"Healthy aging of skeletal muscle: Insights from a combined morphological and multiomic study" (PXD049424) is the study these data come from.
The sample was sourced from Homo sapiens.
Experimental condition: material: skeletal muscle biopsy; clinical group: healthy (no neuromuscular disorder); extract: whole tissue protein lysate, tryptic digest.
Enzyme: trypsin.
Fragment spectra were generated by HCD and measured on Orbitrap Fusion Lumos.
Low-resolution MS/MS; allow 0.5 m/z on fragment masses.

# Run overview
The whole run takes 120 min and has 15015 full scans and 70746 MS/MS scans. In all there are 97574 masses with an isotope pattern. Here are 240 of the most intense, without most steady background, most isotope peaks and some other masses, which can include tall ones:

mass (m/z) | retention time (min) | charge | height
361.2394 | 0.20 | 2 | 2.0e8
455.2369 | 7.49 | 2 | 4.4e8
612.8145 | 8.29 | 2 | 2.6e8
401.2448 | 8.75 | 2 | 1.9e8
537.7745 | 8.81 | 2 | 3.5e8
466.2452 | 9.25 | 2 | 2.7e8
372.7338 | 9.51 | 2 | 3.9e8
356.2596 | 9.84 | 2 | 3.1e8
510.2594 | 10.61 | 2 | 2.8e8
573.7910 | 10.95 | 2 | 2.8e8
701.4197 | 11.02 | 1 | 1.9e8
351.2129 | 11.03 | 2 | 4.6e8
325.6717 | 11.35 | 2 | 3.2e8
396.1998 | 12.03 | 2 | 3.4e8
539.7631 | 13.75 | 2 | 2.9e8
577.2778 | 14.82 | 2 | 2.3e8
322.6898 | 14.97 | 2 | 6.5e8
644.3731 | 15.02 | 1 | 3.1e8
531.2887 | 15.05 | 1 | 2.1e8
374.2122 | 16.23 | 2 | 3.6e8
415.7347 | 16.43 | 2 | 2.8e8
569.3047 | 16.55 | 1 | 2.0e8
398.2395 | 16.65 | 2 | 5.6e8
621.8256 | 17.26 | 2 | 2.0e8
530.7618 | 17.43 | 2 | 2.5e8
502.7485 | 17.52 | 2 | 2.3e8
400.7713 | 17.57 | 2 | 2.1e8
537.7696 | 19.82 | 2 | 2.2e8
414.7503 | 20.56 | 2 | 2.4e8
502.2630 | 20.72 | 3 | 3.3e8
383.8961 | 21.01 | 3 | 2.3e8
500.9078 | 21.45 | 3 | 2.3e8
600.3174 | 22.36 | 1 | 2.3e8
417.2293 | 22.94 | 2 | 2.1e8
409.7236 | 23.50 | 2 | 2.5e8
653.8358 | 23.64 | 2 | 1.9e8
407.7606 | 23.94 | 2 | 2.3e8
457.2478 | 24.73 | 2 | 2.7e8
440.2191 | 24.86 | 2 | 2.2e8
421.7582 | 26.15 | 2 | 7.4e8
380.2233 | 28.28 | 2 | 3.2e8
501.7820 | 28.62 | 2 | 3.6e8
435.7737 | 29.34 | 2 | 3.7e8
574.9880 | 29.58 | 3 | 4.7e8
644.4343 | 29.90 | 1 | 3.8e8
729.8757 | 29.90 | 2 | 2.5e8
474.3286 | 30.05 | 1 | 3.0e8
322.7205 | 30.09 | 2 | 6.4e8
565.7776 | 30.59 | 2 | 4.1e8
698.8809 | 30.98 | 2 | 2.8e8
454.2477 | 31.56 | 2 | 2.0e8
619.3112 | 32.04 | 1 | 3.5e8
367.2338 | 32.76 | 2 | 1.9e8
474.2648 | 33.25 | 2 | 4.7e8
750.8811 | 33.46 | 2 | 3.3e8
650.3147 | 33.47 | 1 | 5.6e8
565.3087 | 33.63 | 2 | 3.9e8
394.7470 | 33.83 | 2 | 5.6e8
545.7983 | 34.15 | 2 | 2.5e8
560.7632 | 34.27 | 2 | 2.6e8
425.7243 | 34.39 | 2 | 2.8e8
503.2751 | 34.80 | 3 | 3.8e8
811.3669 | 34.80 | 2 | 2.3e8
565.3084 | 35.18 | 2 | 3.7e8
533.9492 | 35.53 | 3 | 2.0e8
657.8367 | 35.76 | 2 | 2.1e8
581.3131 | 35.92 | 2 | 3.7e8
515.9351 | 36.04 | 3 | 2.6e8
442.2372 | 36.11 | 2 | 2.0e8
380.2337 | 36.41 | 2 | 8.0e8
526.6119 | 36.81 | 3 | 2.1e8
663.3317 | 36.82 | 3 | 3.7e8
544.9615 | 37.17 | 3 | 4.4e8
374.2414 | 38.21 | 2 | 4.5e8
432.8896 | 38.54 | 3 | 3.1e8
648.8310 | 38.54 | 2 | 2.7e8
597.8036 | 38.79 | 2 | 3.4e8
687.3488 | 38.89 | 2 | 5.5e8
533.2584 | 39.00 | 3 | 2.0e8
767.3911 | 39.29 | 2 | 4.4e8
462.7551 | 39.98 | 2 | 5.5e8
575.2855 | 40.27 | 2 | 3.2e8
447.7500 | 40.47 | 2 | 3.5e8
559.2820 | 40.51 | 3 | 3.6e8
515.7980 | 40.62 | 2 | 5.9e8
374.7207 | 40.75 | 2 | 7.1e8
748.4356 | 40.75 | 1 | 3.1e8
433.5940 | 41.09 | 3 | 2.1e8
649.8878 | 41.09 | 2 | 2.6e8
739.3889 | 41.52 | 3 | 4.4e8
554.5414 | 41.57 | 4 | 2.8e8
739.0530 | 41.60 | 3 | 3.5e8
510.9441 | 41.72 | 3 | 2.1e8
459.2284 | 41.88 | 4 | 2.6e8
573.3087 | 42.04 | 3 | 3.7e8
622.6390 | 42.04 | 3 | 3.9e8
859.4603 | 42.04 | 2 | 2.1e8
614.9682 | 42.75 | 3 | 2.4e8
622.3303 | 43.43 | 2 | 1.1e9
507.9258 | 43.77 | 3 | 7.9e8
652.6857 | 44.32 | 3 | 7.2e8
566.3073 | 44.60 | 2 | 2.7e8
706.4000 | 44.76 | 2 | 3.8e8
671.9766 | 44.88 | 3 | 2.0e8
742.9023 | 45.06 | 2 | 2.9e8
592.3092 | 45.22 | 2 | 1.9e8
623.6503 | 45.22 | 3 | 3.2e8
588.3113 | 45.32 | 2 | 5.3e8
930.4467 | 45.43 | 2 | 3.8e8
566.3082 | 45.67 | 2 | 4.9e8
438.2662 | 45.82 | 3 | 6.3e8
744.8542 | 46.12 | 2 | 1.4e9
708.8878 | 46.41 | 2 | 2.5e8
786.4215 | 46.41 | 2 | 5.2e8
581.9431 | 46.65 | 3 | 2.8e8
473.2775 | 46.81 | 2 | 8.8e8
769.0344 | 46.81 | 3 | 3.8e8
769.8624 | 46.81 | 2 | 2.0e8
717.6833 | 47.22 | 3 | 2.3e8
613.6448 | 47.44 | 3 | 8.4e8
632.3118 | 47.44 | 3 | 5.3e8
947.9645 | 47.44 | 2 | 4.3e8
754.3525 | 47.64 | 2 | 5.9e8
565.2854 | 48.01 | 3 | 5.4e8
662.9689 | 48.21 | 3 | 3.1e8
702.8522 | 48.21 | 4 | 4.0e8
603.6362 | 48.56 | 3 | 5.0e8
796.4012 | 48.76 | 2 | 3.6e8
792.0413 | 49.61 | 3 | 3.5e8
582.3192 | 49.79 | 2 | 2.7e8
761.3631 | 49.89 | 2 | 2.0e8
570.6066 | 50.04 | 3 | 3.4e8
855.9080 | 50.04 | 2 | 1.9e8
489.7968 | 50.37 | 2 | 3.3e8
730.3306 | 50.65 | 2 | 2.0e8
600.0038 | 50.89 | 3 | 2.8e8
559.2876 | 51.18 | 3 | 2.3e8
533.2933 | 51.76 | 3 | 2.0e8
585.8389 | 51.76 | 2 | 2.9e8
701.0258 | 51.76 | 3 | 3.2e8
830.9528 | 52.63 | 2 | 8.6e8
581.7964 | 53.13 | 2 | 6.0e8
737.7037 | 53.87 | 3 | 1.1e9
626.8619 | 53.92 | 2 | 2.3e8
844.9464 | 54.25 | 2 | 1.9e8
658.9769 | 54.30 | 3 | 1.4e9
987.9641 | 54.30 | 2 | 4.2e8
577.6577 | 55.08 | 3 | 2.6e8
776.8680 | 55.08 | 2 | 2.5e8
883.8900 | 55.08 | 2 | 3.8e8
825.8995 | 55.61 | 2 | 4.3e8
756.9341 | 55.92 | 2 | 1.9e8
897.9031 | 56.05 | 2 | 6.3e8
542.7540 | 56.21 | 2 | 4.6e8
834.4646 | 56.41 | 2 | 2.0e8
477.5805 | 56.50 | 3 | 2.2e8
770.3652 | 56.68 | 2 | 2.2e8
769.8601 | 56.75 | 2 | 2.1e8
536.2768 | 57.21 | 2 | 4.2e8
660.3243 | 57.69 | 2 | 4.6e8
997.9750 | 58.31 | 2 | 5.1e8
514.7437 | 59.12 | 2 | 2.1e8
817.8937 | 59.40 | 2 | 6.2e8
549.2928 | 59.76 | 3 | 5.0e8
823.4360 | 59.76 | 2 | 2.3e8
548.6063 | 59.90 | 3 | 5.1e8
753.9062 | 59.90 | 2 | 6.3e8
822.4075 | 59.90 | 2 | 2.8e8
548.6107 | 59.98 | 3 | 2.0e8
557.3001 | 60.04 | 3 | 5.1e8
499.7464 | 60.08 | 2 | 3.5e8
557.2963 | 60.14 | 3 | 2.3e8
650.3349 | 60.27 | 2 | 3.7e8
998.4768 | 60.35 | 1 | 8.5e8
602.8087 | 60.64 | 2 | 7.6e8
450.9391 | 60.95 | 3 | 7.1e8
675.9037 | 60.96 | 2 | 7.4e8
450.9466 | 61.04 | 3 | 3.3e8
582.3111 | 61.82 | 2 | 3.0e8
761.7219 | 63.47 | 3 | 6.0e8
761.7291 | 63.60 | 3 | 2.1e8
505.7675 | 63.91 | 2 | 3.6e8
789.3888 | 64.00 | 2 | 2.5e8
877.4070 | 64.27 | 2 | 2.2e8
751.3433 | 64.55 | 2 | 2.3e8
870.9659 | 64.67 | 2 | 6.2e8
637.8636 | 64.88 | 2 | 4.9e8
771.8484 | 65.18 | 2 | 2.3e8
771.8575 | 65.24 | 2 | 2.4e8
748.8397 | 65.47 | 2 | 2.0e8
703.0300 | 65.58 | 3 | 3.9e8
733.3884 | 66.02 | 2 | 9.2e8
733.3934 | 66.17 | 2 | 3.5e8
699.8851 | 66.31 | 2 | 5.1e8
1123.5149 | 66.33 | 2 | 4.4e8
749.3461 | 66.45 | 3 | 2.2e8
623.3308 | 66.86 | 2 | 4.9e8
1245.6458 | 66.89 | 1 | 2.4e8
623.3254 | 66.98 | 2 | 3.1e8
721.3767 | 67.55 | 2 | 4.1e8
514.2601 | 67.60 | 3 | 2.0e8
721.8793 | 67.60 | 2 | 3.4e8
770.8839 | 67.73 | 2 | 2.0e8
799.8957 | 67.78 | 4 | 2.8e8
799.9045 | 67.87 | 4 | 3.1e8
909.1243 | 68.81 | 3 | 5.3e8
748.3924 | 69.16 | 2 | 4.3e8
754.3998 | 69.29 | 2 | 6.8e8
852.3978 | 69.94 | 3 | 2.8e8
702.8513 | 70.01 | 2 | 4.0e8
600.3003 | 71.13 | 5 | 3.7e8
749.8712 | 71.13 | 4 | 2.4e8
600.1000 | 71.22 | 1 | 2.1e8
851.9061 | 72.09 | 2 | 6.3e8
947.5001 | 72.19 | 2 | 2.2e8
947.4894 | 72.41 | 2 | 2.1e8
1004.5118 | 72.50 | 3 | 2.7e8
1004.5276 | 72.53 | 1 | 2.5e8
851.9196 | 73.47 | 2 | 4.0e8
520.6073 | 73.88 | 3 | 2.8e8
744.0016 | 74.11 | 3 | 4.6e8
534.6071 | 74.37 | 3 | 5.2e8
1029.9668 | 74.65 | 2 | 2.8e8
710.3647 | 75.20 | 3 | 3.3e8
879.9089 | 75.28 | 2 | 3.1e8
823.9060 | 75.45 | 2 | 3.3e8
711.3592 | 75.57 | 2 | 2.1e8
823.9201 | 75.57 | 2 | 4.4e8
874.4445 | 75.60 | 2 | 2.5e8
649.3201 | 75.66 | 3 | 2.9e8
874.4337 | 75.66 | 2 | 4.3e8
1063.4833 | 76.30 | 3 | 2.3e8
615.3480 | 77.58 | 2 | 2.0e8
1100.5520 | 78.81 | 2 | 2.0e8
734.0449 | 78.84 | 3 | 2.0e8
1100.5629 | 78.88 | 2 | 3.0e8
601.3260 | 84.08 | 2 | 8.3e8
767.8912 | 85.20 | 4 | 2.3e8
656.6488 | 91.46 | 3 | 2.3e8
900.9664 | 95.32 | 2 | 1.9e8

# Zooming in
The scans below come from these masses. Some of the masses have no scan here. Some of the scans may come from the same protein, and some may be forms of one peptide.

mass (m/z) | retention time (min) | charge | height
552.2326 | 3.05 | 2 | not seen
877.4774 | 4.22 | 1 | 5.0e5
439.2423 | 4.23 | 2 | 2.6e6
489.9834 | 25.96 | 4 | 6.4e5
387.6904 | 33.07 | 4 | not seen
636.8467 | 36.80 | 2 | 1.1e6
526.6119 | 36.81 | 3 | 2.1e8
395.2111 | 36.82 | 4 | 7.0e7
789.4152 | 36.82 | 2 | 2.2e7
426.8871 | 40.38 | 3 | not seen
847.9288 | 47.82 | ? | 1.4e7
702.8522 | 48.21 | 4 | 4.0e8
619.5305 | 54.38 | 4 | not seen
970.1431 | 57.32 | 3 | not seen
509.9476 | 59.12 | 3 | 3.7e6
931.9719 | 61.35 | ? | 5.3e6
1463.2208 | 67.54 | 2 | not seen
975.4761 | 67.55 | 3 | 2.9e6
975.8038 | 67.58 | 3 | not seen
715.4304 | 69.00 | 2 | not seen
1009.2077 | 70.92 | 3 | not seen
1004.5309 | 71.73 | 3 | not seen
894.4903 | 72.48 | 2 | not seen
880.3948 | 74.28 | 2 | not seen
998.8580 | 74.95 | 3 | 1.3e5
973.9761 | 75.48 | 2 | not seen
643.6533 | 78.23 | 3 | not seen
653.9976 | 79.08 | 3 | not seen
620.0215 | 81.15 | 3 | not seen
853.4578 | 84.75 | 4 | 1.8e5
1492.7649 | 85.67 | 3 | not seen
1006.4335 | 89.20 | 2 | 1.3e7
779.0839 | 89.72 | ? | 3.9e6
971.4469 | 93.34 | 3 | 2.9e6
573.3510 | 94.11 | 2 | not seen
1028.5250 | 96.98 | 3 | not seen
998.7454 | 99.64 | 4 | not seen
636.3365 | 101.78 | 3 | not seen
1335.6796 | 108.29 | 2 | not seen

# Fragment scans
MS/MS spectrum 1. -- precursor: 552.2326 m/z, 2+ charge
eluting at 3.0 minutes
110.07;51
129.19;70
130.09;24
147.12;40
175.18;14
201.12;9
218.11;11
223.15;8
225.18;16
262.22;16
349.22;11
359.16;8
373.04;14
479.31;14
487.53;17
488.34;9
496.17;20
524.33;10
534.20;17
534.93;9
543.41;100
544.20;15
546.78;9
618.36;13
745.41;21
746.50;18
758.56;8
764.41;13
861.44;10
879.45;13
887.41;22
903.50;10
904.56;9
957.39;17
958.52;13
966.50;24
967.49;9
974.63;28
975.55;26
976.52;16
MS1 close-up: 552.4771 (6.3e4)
Fragment matches: 147.12: y1, 262.22: y2, 349.22: y3, 496.17: y4, 764.41: y6, 879.45: y7, 966.50: y8, 225.18: b2, 957.39: b8, 129.19: y1-H2O, 861.44: y7-H2O, 479.31: y4-NH3 or b8++, 543.41: precursor-H2O++, 958.52: b8 iso1, 967.49: y8 iso1
Proposed peptide: HSDHMFSDK (99%)

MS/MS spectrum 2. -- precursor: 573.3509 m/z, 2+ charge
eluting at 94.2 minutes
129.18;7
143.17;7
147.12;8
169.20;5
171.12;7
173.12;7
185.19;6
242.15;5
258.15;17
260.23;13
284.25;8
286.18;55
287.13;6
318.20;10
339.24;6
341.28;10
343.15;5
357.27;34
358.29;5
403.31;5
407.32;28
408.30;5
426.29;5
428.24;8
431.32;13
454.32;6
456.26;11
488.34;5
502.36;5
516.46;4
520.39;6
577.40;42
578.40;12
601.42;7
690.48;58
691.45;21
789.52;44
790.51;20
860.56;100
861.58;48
Fragment matches: 147.12: y1, 260.23: y2, 407.32: y3, 520.39: y4, 577.40: y5, 690.48: y6, 789.52: y7, 860.56: y8, 173.12: b2, 286.18: b3, 357.27: b4, 456.26: b5, 129.18: y1-H2O, 242.15: y2-H2O, 502.36: y4-H2O, 339.24: b4-H2O, 258.15: a3, 428.24: a5, 358.29: b4 iso1, 408.30: y3 iso1, 578.40: y5 iso1, 691.45: y6 iso1, 790.51: y7 iso1, 861.58: y8 iso1
Proposed peptide: DGIAVIGIFLK (50%); else DGLAVLGIFLK (50%)

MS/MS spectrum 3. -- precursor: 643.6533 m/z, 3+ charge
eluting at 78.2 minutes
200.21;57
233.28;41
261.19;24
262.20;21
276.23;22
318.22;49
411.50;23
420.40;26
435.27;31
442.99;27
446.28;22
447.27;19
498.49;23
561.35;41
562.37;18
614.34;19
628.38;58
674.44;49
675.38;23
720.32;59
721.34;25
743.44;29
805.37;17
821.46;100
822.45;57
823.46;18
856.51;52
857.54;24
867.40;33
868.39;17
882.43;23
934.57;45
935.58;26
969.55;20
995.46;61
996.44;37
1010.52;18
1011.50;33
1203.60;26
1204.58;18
Fragment matches: 262.20: y2, 446.28: y4, 561.35: y5, 674.44: y6, 821.46: y7, 411.50: y7++, 934.57: y8, 720.32: b7, 867.40: b8, 995.46: b9, 498.49: b9++, 628.38: b11++, 562.37: y5 iso1, 675.38: y6 iso1, 721.34: b7 iso1, 822.45: y7 iso1, 868.39: b8 iso1, 935.58: y8 iso1, 996.44: b9 iso1
Proposed peptide: IGHEN[Ammonia-loss]GEFQIFLDALDK (75%)

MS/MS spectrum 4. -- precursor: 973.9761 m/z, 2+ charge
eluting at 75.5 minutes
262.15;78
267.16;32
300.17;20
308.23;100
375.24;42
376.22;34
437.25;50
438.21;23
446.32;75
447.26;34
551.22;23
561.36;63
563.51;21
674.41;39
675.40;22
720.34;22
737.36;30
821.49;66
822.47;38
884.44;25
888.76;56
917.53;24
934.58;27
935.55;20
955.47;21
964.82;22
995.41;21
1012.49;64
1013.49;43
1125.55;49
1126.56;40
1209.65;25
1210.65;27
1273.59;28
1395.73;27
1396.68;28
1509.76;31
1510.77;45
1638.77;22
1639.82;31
Fragment matches: 262.15: y2, 375.24: y3, 446.32: y4, 561.36: y5, 674.41: y6, 821.49: y7, 934.58: y8, 1210.65: y10, 1396.68: y12, 1510.77: y13, 1639.82: y14, 308.23: b3, 437.25: b4, 551.22: b5, 737.36: b7, 884.44: b8, 1273.59: b11, 720.34: b7-NH3, 995.41: b9-H2O, 917.53: y8-NH3 or y16++, 964.82: precursor-H2O++, 675.40: y6 iso1, 822.47: y7 iso1, 935.55: y8 iso1
Proposed peptide: IGHENGEFQ[Deamidated]IFLDALDK (95%)

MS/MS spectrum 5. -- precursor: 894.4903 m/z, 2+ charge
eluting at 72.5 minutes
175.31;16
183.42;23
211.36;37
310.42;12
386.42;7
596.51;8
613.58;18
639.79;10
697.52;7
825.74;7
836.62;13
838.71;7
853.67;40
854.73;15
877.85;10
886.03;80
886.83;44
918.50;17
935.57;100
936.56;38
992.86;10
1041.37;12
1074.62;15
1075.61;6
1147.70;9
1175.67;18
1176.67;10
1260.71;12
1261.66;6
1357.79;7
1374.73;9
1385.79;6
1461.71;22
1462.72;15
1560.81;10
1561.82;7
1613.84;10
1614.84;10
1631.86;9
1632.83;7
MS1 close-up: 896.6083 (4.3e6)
Fragment matches: 175.31: y1, 613.58: y5, 838.71: y7, 935.57: y8, 639.79: y10++, 211.36: b2, 310.42: b3, 697.52: b6, 853.67: b7, 1175.67: b10, 1385.79: b12, 1613.84: b14, 386.42: y3-NH3, 596.51: y5-NH3, 1074.62: y9-NH3, 1260.71: y10-NH3, 1374.73: y11-NH3, 836.62: b7-NH3, 183.42: a2, 825.74: a7, 1357.79: a12, 854.73: b7 iso1, 936.56: y8 iso1, 1075.61: y9-NH3 iso1, 1176.67: b10 iso1, 1261.66: y10-NH3 iso1, 1614.84: b14 iso1
Proposed peptide: PLVSNWRPPQPINNR (99%)

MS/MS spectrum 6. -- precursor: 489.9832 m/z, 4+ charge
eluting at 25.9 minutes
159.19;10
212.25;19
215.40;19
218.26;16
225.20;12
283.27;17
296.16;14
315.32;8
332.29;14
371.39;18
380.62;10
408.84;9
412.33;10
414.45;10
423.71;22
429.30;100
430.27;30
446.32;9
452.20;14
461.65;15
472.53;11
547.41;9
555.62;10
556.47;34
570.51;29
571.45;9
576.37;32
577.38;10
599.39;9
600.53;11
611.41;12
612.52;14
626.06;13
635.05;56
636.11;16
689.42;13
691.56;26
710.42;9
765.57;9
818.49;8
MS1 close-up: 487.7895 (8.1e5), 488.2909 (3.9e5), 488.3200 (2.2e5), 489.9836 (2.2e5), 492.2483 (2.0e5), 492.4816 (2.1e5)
Fragment matches: 218.26: y2, 332.29: y3, 429.30: y4, 215.40: y4++, 576.37: y5, 689.42: y6, 818.49: y7, 296.16: b3, 408.84: b8++, 570.51: b10++, 635.05: b11++, 691.56: b12++, 159.19: immonium W, 430.27: y4 iso1, 577.38: y5 iso1
Proposed peptide: ASHNGPDHWHELFPNAK (99%)

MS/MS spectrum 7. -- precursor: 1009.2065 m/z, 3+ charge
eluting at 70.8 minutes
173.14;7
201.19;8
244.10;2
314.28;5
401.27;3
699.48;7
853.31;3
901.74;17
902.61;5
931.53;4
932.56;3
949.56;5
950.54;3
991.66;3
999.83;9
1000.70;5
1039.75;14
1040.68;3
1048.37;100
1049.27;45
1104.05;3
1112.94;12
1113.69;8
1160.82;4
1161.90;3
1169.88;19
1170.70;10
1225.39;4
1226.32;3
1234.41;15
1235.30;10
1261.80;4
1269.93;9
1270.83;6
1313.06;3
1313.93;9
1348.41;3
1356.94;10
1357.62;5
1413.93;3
Fragment matches: 949.56: y8, 853.31: y14++, 901.74: y15++, 999.83: y17++, 1048.37: y18++, 1112.94: y19++, 1169.88: y20++, 1234.41: y21++, 1269.93: y22++, 1356.94: y24++, 201.19: b2, 314.28: b3, 401.27: b4, 1160.82: y20-H2O++, 1225.39: y21-H2O++, 173.14: a2, 950.54: y8 iso1
Proposed peptide: SLLSSAENEPPVPLVSNWRPPQPINNR[Methyl] (65%); else SLLSSAENEPPVPLVSNWR[Methyl]PPQPINNR (15%)

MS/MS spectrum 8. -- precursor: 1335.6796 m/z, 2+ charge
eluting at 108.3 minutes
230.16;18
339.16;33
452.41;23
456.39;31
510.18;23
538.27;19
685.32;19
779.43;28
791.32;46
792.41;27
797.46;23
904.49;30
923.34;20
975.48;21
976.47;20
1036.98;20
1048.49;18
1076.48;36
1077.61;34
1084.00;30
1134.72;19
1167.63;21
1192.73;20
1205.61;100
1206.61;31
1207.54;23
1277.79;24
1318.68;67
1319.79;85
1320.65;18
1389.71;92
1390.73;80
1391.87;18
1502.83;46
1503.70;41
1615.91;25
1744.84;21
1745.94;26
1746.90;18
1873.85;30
Fragment matches: 791.32: y7, 904.49: y8, 975.48: y9, 1076.48: y10, 1205.61: y11, 1318.68: y12, 1389.71: y13, 1502.83: y14, 1615.91: y15, 1744.84: y16, 797.46: b7, 1167.63: b10, 538.27: b5-H2O, 779.43: b7-H2O, 792.41: y7 iso1, 1206.61: y11 iso1, 1390.73: y13 iso1, 1503.70: y14 iso1, 1745.94: y16 iso1
Proposed peptide: EDTPIQLQELLALETALGGQC[Carbamidomethyl]VDR picked at isotope +1 (90%)

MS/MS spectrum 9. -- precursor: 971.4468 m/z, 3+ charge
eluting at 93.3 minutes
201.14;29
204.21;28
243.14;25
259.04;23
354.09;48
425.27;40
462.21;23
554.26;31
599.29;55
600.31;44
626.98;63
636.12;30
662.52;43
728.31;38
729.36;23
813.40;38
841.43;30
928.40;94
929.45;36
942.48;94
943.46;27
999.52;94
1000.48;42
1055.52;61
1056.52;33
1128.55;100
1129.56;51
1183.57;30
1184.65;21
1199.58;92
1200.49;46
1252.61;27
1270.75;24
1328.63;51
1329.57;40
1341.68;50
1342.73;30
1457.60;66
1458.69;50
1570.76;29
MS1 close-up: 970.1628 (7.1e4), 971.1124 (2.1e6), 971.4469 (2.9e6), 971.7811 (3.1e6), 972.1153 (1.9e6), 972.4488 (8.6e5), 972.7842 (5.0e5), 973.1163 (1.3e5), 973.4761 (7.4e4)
Fragment matches: 728.31: y12++, 1570.76: y13, 1457.60: b12, 1252.61: b21++, 1458.69: b12 iso1
Proposed peptide: VHTGERPYEC[Carbamidomethyl]IDC[Carbamidomethyl]GKSFRHSSSFR (30%)

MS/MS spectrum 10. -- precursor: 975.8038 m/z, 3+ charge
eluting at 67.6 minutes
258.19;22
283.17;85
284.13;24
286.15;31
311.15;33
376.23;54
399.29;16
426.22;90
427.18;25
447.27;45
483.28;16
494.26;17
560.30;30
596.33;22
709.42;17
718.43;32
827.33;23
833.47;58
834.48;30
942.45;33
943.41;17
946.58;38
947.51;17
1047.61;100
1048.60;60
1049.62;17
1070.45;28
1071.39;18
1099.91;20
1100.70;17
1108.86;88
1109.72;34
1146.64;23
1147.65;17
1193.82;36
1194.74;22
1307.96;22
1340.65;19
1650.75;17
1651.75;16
Fragment matches: 376.23: y3, 447.27: y4, 560.30: y5, 718.43: y7, 833.47: y8, 946.58: y9, 1047.61: y10, 1146.64: y11, 1108.86: y20++, 1193.82: y22++, 1307.96: y24++, 311.15: b2, 426.22: b3, 596.33: b5, 709.42: b6, 258.19: y2-NH3, 283.17: a2, 427.18: b3 iso1, 834.48: y8 iso1, 947.51: y9 iso1, 1048.60: y10 iso1, 1147.65: y11 iso1
Proposed peptide: YFDLGLPN[Deamidated]RDQTDDQVTIDSALATQK (35%); else YFDLGLPNRDQTDDQ[Deamidated]VTIDSALATQK (20%); else YFDLGLPNRDQ[Deamidated]TDDQVTIDSALATQK (20%); else YFDLGLPNRDQTDDQVTIDSALATQK picked at isotope +1 (20%)

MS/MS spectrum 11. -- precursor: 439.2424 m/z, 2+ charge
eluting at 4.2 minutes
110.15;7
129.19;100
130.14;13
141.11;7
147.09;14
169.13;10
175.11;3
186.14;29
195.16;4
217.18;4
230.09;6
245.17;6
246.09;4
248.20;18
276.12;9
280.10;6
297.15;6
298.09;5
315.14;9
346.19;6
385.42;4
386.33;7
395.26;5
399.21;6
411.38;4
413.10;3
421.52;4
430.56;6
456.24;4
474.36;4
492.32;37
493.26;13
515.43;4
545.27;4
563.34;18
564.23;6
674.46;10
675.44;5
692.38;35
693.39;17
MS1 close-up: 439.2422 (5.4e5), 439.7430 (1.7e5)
Fragment matches: 147.09: y1, 248.20: y2, 395.26: y3, 492.32: y4, 563.34: y5, 692.38: y6, 186.14: b2, 315.14: b3, 386.33: b4, 129.19: y1-H2O, 230.09: y2-H2O, 474.36: y4-H2O, 545.27: y5-H2O, 674.46: y6-H2O, 169.13: b2-NH3, 297.15: b3-H2O, 493.26: y4 iso1, 564.23: y5 iso1, 693.39: y6 iso1
Proposed peptide: GKEAPFTK (99%)

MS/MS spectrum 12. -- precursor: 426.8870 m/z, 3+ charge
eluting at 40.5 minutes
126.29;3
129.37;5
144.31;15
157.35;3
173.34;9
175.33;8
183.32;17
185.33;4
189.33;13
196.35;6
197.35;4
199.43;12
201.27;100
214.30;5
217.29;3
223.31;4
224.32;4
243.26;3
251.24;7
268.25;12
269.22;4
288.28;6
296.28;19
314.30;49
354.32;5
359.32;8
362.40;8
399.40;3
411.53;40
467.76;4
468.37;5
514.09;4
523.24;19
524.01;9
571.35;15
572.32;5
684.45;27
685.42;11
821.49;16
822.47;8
Fragment matches: 175.33: y1, 217.29: b2, 189.33: a2, 173.34: y3++ or b4++, 523.24: y10-H2O++ or y10-NH3++
Proposed peptide: DTAGQEKFGGLR (55%)

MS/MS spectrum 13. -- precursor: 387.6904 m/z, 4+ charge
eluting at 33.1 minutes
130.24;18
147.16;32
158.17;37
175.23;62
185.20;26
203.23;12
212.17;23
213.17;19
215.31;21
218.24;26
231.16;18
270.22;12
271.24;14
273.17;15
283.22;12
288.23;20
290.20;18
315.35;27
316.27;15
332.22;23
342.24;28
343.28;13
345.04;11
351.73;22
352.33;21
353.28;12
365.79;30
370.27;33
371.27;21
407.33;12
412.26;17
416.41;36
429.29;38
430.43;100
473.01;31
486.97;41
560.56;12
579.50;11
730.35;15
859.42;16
Relative to scan 6, the neutral mass is about 409.17 Da lighter. Recurring here: scan 6's y2, y3, y4 and y4++. Shifted by that mass, divided by the ion's charge: that scan's b10++ to 365.79 (b6++ here), b11++ to 430.43 (b7++ here), b12++ to 486.97 (b8++ here).
Fragment matches: 147.16: y1, 218.24: y2, 332.22: y3, 429.29: y4, 215.31: y4++, 345.04: y6++, 270.22: b3, 407.33: b4, 730.35: b6, 365.79: b6++, 859.42: b7, 430.43: b7++, 486.97: b8++, 560.56: b9++, 412.26: y4-NH3
Proposed peptide: GPDHWHELFPNAK (99%)

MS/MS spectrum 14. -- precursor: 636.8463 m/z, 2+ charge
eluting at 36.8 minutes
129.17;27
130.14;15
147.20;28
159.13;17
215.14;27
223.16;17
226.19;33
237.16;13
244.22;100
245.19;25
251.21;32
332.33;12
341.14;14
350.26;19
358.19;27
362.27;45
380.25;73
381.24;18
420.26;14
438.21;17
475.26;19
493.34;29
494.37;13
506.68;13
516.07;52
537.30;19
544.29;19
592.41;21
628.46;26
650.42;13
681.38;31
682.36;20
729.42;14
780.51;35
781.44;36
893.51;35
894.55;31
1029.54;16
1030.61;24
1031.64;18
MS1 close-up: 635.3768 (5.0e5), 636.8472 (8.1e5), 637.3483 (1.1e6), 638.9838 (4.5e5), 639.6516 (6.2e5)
Fragment matches: 147.20: y1, 244.22: y2, 358.19: y3, 544.29: y4, 681.38: y5, 780.51: y6, 893.51: y7, 1030.61: y8, 516.07: y8++, 380.25: b3, 493.34: b4, 592.41: b5, 729.42: b6, 1029.54: b8, 129.17: y1-H2O, 226.19: y2-H2O, 362.27: b3-H2O, 475.26: b4-H2O, 215.14: a2, 341.14: y5++ or y3-NH3, 159.13: immonium W, 381.24: b3 iso1, 494.37: b4 iso1, 1031.64: y8 iso1
Proposed peptide: ELHLVHWNPK (99%)

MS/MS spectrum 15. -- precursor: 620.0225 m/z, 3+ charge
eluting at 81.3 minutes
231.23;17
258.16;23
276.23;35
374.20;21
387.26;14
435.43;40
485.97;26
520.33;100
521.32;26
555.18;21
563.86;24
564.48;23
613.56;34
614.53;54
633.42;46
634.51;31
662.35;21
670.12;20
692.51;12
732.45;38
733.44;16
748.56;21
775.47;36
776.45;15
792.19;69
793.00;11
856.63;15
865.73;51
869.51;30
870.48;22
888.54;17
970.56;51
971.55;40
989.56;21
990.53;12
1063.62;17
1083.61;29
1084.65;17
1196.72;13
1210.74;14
Fragment matches: 520.33: y4, 633.42: y5, 732.45: y6, 869.51: y7, 435.43: y7++, 970.56: y8, 485.97: y8++, 1083.61: y9, 1196.72: y10, 748.56: y13++, 865.73: y15++, 662.35: b6, 775.47: b7, 888.54: b8, 989.56: b9, 563.86: b10++, 613.56: b11++, 670.12: b12++, 258.16: b2-H2O or y2-H2O, 276.23: y2 or b2, 792.19: y14++ or b14++, 856.63: b15++ or y15-H2O++, 521.32: y4 iso1, 733.44: y6 iso1, 776.45: b7 iso1, 971.55: y8 iso1, 990.53: b9 iso1, 1084.65: y9 iso1
Proposed peptide: KFSLDALITHVLPFEK (99%)

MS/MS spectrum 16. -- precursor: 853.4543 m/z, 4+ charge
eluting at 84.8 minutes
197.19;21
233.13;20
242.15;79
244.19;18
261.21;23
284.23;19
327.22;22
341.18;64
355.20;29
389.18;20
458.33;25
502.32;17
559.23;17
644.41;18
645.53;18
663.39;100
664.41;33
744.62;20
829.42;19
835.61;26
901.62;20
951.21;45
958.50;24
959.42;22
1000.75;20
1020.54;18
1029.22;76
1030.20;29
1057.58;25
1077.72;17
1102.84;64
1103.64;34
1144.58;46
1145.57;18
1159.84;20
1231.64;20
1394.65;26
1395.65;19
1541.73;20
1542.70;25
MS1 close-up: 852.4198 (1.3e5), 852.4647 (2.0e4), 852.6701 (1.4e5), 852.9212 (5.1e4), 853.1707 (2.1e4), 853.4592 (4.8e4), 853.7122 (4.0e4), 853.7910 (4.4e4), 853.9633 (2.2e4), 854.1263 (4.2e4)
Fragment matches: 458.33: y4, 644.41: y5, 829.42: y7, 958.50: y8, 1057.58: y9, 1144.58: y10, 1020.54: b18++, 1077.72: b19++, 502.32: b5-H2O, 1231.64: b11-H2O, 1145.57: y10 iso1
Proposed peptide: HVILGTQQFKPN[Deamidated]EFASQINLSVENAWGILR (30%); else HVILGTQQ[Deamidated]FKPNEFASQINLSVENAWGILR (20%); else HVILGTQ[Deamidated]QFKPNEFASQINLSVENAWGILR (20%); else HVILGTQQFKPNEFASQ[Deamidated]INLSVENAWGILR (10%)

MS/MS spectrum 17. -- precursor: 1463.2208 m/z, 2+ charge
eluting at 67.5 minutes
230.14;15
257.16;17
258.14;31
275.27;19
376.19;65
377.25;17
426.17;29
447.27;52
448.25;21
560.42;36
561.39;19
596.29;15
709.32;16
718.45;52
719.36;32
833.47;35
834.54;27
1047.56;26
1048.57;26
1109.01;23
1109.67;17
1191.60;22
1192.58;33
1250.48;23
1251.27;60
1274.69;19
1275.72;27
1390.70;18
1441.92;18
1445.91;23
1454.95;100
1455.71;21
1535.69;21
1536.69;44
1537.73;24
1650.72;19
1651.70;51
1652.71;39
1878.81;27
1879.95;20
Fragment matches: 275.27: y2, 376.19: y3, 447.27: y4, 560.42: y5, 718.45: y7, 833.47: y8, 1047.56: y10, 1274.69: y12, 1109.01: y20++, 1250.48: y23++, 426.17: b3, 596.29: b5, 709.32: b6, 1192.58: b10, 1536.69: b13, 1651.70: b14, 1878.81: b16, 1275.72: b23++, 257.16: y2-H2O, 258.14: y2-NH3, 377.25: y3 iso1, 448.25: y4 iso1, 1537.73: b13 iso1, 1652.71: b14 iso1, 1879.95: b16 iso1
Proposed peptide: YFDLGLPN[Deamidated]RDQTDDQVTIDSALATQK (30%); else YFDLGLPNRDQTDDQ[Deamidated]VTIDSALATQK (25%); else YFDLGLPNRDQ[Deamidated]TDDQVTIDSALATQK (15%); else YFDLGLPNRDQTDDQVTIDSALATQK picked at isotope +1 (10%)

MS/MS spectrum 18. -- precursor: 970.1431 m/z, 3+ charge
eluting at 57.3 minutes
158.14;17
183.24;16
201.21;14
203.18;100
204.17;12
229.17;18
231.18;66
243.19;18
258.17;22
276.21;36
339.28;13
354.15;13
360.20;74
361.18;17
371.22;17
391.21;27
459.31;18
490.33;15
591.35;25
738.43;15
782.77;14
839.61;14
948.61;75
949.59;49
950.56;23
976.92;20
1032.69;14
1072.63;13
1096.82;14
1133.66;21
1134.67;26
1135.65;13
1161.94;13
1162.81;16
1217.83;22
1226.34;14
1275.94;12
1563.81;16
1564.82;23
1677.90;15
Fragment matches: 276.21: y2, 391.21: y3, 490.33: y4, 591.35: y5, 738.43: y6, 948.61: y8, 1133.66: y10, 1563.81: y14, 782.77: y14++, 976.92: y17++, 1161.94: y20++, 231.18: b2, 360.20: b3, 459.31: b4, 258.17: y2-H2O, 203.18: a2, 361.18: b3 iso1, 949.59: y8 iso1
Proposed peptide: MVEVQNQQFQINSNDGKPLFTVDEK (99%)

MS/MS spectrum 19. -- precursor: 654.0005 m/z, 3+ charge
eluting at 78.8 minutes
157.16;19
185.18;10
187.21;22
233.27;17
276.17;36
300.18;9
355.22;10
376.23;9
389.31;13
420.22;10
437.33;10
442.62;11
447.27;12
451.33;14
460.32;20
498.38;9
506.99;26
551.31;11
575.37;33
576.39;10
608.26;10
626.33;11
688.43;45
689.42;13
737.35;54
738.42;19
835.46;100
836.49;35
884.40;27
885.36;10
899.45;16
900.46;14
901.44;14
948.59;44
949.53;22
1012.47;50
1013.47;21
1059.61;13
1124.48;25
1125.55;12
Fragment matches: nothing assigned
Proposed peptide: unidentified

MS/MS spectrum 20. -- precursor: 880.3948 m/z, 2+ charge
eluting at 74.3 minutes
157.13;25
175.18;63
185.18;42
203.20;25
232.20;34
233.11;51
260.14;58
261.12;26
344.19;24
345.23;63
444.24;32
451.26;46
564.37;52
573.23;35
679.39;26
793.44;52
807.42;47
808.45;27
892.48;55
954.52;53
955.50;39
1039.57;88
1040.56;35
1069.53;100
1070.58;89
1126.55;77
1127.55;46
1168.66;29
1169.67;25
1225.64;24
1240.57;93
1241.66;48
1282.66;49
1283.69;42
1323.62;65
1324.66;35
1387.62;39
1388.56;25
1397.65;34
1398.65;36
Fragment matches: 175.18: y1, 232.20: y2, 345.23: y3, 444.24: y4, 807.42: y7, 954.52: y8, 1069.53: y9, 1168.66: y10, 1225.64: y11, 1282.66: y12, 1397.65: y13, 261.12: b2, 157.13: y1-H2O, 344.19: b3-H2O, 233.11: a2, 573.23: b6-H2O or y5, 808.45: y7 iso1, 955.50: y8 iso1, 1169.67: y10 iso1, 1283.69: y12 iso1, 1398.65: y13 iso1
Proposed peptide: EMTDGGVDFSFEVIGR picked at isotope +1 (60%)

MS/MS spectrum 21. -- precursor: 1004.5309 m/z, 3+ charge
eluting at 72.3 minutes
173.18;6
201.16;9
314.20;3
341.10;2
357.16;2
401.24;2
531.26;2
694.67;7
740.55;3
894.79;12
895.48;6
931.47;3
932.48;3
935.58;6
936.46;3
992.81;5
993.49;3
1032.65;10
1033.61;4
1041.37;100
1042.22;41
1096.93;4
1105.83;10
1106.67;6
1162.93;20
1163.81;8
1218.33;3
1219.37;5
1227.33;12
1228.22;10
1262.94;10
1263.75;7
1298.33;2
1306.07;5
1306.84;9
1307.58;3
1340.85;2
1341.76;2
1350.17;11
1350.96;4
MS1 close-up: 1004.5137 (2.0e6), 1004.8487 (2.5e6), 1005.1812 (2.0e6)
Fragment matches: 935.58: y8, 894.79: y15++, 992.81: y17++, 1041.37: y18++, 694.67: y18+++, 1105.83: y19++, 1162.93: y20++, 1227.33: y21++, 1262.94: y22++, 1306.07: y23++, 1350.17: y24++, 201.16: b2, 314.20: b3, 401.24: b4, 931.47: b9, 1218.33: y21-H2O++, 1340.85: y24-H2O++, 173.18: a2, 936.46: y8 iso1
Proposed peptide: SLLSSAENEPPVPLVSNWRPPQPINNR (90%)

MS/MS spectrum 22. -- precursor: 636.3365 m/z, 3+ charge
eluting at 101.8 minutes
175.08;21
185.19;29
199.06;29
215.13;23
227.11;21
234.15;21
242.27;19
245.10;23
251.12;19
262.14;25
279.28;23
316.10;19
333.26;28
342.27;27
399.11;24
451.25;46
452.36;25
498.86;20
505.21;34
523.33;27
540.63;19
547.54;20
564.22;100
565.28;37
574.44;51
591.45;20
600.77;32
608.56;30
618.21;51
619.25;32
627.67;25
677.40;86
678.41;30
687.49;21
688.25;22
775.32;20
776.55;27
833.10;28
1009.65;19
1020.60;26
Fragment matches: 175.08: y1, 451.25: y3, 564.22: y4, 677.40: y5, 776.55: y6, 1020.60: y8, 262.14: b2, 333.26: b3, 574.44: b5, 687.49: b6, 245.10: b2-NH3, 316.10: b3-NH3, 234.15: a2, 565.28: y4 iso1, 678.41: y5 iso1
Proposed peptide: NFAQIIEADEVLLFER (99%)

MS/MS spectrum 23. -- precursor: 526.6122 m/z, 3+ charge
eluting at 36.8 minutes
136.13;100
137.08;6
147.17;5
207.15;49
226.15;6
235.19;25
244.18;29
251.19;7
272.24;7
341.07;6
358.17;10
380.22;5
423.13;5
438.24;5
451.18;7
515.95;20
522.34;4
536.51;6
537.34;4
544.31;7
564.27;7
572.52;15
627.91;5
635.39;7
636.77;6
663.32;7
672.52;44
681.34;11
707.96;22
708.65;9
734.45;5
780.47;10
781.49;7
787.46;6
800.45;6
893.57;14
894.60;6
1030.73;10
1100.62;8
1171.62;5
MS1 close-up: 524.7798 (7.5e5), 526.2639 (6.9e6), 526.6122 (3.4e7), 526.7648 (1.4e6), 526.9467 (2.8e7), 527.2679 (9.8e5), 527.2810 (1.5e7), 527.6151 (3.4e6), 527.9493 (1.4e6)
Compared with scan 14, the neutral mass is about 305.14 Da heavier. The two peak together, so the shorter may have broken off the longer in the ion source. Recurring here: scan 14's y2, y3, y4, y5, y6, y7, y8 and y8++.
Fragment matches: 147.17: y1, 244.18: y2, 358.17: y3, 544.31: y4, 681.34: y5, 780.47: y6, 893.57: y7, 1030.73: y8, 515.95: y8++, 572.52: y9++, 636.77: y10++, 672.52: y11++, 707.96: y12++, 235.19: b2, 226.15: y2-H2O, 627.91: y10-H2O++, 207.15: a2, 136.13: immonium Y, 894.60: y7 iso1
Proposed peptide: YAAELHLVHWNPK (99%)

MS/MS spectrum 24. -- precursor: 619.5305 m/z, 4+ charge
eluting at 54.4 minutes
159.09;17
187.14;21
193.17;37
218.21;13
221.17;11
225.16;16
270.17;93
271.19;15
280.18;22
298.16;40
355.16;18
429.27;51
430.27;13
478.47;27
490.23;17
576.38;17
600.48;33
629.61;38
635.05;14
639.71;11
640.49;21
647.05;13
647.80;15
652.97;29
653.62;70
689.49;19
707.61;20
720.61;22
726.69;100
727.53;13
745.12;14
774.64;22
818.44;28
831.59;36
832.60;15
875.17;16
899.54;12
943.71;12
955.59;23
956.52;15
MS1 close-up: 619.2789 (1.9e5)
Fragment matches: nothing assigned
Proposed peptide: no peptide assigned

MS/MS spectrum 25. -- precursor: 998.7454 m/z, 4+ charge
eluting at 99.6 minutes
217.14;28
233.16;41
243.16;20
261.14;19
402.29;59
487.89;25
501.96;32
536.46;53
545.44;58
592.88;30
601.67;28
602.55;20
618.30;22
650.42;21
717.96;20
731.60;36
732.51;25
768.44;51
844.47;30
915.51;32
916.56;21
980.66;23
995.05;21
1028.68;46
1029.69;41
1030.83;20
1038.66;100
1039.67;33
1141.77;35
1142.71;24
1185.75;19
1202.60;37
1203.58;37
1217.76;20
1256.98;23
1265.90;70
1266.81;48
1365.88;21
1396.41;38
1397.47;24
Fragment matches: 402.29: y4, 618.30: y6, 731.60: y7, 844.47: y8, 915.51: y9, 1028.68: y10, 1141.77: y11, 1365.88: y13, 1038.66: y19++, 1265.90: y23++, 768.44: b6, 501.96: b8++, 545.44: b9++, 1202.60: b10, 601.67: b10++, 650.42: b11++, 592.88: b10-H2O++, 217.14: a2, 916.56: y9 iso1, 1142.71: y11 iso1
Proposed peptide: MLEHQEPHSLPYPDLETYTVDMSHILALITDGPTK (90%)

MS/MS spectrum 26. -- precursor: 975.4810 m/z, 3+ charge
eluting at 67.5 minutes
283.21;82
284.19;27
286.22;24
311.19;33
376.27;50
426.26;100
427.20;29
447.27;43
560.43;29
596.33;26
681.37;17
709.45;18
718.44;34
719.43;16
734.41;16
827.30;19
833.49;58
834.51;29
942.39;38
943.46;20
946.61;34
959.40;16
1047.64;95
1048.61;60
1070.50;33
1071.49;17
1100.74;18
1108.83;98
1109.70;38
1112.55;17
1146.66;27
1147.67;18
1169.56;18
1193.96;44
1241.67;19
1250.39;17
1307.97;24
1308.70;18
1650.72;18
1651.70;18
Fragment matches: 376.27: y3, 447.27: y4, 560.43: y5, 718.44: y7, 833.49: y8, 946.61: y9, 1047.64: y10, 1146.66: y11, 1108.83: y20++, 1193.96: y22++, 1250.39: y23++, 1307.97: y24++, 311.19: b2, 426.26: b3, 596.33: b5, 709.45: b6, 1650.72: b14, 283.21: a2, 681.37: a6, 427.20: b3 iso1, 719.43: y7 iso1, 834.51: y8 iso1, 1048.61: y10 iso1, 1651.70: b14 iso1
Proposed peptide: YFDLGLPNRDQTDDQVTIDSALATQK (99%)

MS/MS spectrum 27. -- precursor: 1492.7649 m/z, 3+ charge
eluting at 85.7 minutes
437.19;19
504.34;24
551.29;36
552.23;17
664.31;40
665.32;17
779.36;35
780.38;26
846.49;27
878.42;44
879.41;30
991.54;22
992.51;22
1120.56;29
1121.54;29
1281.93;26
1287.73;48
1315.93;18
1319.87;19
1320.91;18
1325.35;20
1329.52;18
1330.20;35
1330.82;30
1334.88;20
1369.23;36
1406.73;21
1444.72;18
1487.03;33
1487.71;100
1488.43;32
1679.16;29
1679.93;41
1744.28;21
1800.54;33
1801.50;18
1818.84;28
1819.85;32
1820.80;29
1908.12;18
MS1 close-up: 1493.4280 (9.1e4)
Fragment matches: 504.34: y4, 846.49: y7, 1819.85: y16, 1334.88: y24++, 1679.16: y30++, 437.19: b4, 551.29: b5, 664.31: b6, 779.36: b7, 878.42: b8, 991.54: b9, 1120.56: b10, 1329.52: b24++, 1287.73: b35+++, 1325.35: b36+++, 1406.73: b38+++, 1444.72: y13-NH3, 1487.03: precursor-H2O+++, 552.23: b5 iso1, 665.32: b6 iso1, 879.41: b8 iso1, 1820.80: y16 iso1
Proposed peptide: LGEHNIDVLEGNEQFINAAKIITHPNFN[Deamidated]GNTLDNDIMLIK (30%); else LGEHNIDVLEGNEQFINAAKIITHPNFNGNTLDNDIMLIK picked at isotope +1 (20%); else LGEHNIDVLEGNEQFINAAKIITHPNFNGN[Deamidated]TLDNDIMLIK (10%); else LGEHNIDVLEGNEQFIN[Deamidated]AAKIITHPNFNGNTLDNDIMLIK (5%)

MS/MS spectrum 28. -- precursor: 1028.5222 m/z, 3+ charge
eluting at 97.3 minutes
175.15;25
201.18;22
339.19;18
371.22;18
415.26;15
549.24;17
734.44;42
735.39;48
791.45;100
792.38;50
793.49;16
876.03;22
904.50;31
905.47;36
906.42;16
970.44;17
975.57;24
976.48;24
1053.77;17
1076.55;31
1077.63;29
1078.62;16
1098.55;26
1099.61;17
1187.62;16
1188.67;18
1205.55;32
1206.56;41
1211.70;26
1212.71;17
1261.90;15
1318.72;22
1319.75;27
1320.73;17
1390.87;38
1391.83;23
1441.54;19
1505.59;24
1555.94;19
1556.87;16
Fragment matches: 175.15: y1, 549.24: y4, 339.19: y5++, 734.44: y6, 791.45: y7, 904.50: y8, 975.57: y9, 1076.55: y10, 1205.55: y11, 1318.72: y12, 415.26: b3, 970.44: b8, 1098.55: b9, 1211.70: b10, 371.22: y3-H2O, 1187.62: y11-H2O, 1188.67: y11-NH3, 1261.90: y23-H2O++, 792.38: y7 iso1, 1099.61: b9 iso1, 1212.71: b10 iso1
Proposed peptide: EEREDTPIQLQELLALETALGGQC[Carbamidomethyl]VDR (90%)

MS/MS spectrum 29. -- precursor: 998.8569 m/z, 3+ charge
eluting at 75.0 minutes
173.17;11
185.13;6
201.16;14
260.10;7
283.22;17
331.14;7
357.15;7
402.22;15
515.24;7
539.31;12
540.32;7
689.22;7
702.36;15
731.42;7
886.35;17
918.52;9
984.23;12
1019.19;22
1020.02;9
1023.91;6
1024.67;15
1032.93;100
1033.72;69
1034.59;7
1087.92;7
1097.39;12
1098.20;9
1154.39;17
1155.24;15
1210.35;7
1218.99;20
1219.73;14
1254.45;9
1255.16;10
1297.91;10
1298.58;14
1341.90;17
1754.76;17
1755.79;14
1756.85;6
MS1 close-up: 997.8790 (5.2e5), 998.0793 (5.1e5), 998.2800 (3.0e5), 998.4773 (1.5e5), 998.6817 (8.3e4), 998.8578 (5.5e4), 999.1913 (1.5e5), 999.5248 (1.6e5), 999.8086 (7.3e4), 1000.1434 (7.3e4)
Fragment matches: 918.52: y8, 731.42: y12++, 886.35: y15++, 984.23: y17++, 1032.93: y18++, 1097.39: y19++, 1154.39: y20++, 1218.99: y21++, 1254.45: y22++, 1297.91: y23++, 201.16: b2, 173.17: a2
Proposed peptide: SLLSSAENEPPVPLVSNWRPPQPIN[Ammonia-loss]NR (10%); else SLLSSAENEPPVPLVSNWRPPQPINN[Ammonia-loss]R (10%); else SLLSSAENEPPVPLVSNWRPPQ[Ammonia-loss]PINNR (10%)

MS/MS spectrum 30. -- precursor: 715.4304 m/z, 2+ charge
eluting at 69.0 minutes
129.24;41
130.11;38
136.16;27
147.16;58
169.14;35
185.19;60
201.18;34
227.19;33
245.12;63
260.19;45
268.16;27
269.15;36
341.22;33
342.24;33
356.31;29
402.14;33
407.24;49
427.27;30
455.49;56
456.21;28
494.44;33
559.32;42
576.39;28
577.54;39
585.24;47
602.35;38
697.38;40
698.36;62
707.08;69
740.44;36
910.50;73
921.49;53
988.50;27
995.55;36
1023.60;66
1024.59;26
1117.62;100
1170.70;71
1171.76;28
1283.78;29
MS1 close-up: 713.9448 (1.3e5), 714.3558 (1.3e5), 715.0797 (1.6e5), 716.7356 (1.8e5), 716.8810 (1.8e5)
Fragment matches: 147.16: y1, 260.19: y2, 407.24: y3, 577.54: y5, 740.44: b7, 427.27: b8++, 910.50: b9, 456.21: b9++, 1023.60: b10, 1170.70: b11, 1283.78: b12, 559.32: y5-H2O, 268.16: b2-NH3, 1024.59: b10 iso1, 1171.76: b11 iso1
Proposed peptide: QRDGIAVIGIFLK (99%)

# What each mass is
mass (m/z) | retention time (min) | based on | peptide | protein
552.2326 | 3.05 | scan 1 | HSDHMFSDK | AMPD3
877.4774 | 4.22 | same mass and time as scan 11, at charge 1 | GKEAPFTK | CA3
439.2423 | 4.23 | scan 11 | GKEAPFTK | CA3
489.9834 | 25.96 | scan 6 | ASHNGPDHWHELFPNAK | CA3
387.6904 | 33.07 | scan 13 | GPDHWHELFPNAK | CA3
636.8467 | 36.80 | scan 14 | ELHLVHWNPK | CA3
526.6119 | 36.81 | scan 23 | YAAELHLVHWNPK | CA3
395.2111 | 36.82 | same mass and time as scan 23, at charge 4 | YAAELHLVHWNPK | CA3
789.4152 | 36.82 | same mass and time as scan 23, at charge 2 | YAAELHLVHWNPK | CA3
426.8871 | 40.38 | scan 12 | DTAGQEKFGGLR (uncertain) | RAN, if the peptide is right
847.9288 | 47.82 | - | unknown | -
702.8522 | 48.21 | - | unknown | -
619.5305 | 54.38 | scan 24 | unknown | -
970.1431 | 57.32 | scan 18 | MVEVQNQQFQINSNDGKPLFTVDEK | SGCG
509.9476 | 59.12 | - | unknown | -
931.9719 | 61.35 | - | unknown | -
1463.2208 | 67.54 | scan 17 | YFDLGLPN[Deamidated]RDQTDDQVTIDSALATQK (modification uncertain) | IDH2
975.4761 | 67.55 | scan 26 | YFDLGLPNRDQTDDQVTIDSALATQK | IDH2
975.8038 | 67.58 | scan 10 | YFDLGLPN[Deamidated]RDQTDDQVTIDSALATQK (modification uncertain) | IDH2
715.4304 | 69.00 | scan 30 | QRDGIAVIGIFLK | CA3
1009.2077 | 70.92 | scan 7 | SLLSSAENEPPVPLVSNWRPPQPINNR[Methyl] (uncertain) | CA3, if the peptide is right
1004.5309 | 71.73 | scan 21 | SLLSSAENEPPVPLVSNWRPPQPINNR | CA3
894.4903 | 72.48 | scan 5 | PLVSNWRPPQPINNR | CA3
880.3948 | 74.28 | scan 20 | EMTDGGVDFSFEVIGR picked at isotope +1 (uncertain) | ADH1B (or a close relative), if the peptide is right
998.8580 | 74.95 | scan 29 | SLLSSAENEPPVPLVSNWRPPQPIN[Ammonia-loss]NR (only a guess) | CA3, if the peptide is right
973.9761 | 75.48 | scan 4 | IGHENGEFQ[Deamidated]IFLDALDK | CA3
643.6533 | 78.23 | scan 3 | IGHEN[Ammonia-loss]GEFQIFLDALDK (uncertain) | CA3, if the peptide is right
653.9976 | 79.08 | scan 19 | unknown | -
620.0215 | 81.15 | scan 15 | KFSLDALITHVLPFEK | ADH1B (or a close relative)
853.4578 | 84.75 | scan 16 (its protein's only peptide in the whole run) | HVILGTQQFKPN[Deamidated]EFASQINLSVENAWGILR (only a guess) | EIF3D, if the peptide is right (rests on one peptide)
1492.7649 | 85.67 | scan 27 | LGEHNIDVLEGNEQFINAAKIITHPNFN[Deamidated]GNTLDNDIMLIK (only a guess) | Trypsin (P00761) of Sus scrofa, a contaminant, if the peptide is right
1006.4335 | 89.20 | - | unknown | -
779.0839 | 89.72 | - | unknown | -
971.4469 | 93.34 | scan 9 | VHTGERPYEC[Carbamidomethyl]IDC[Carbamidomethyl]GKSFRHSSSFR (only a guess) | -
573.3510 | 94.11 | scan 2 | DGIAVIGIFLK (I or L uncertain) | CA3 (or a close relative)
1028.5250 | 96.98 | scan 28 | EEREDTPIQLQELLALETALGGQC[Carbamidomethyl]VDR | TCAP
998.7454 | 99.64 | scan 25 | MLEHQEPHSLPYPDLETYTVDMSHILALITDGPTK | AMPD3
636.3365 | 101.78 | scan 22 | NFAQIIEADEVLLFER | RRAGA
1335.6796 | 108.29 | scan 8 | EDTPIQLQELLALETALGGQC[Carbamidomethyl]VDR picked at isotope +1 | TCAP

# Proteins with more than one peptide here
- Scans 1 and 25: 2 peptides of AMP deaminase 3 (AMPD3, Q01432). These scans cover residues 237-271 and 532-540 of its 767 residues.
- Scans 2, 4, 5, 6, 11, 13, 14, 21, 23 and 30: 10 peptides of Carbonic anhydrase 3 (CA3, P07451). These scans cover residues 8-24, 114-126, 136-165, 170-177 and 227-253 of its 260 residues. 1 of the peptides could also come from a close relative. Scans 3, 7 and 29 may belong here too.
- Scans 8 and 28: 2 peptides of Telethonin (TCAP, O15273). These scans cover residues 104-130 of its 167 residues.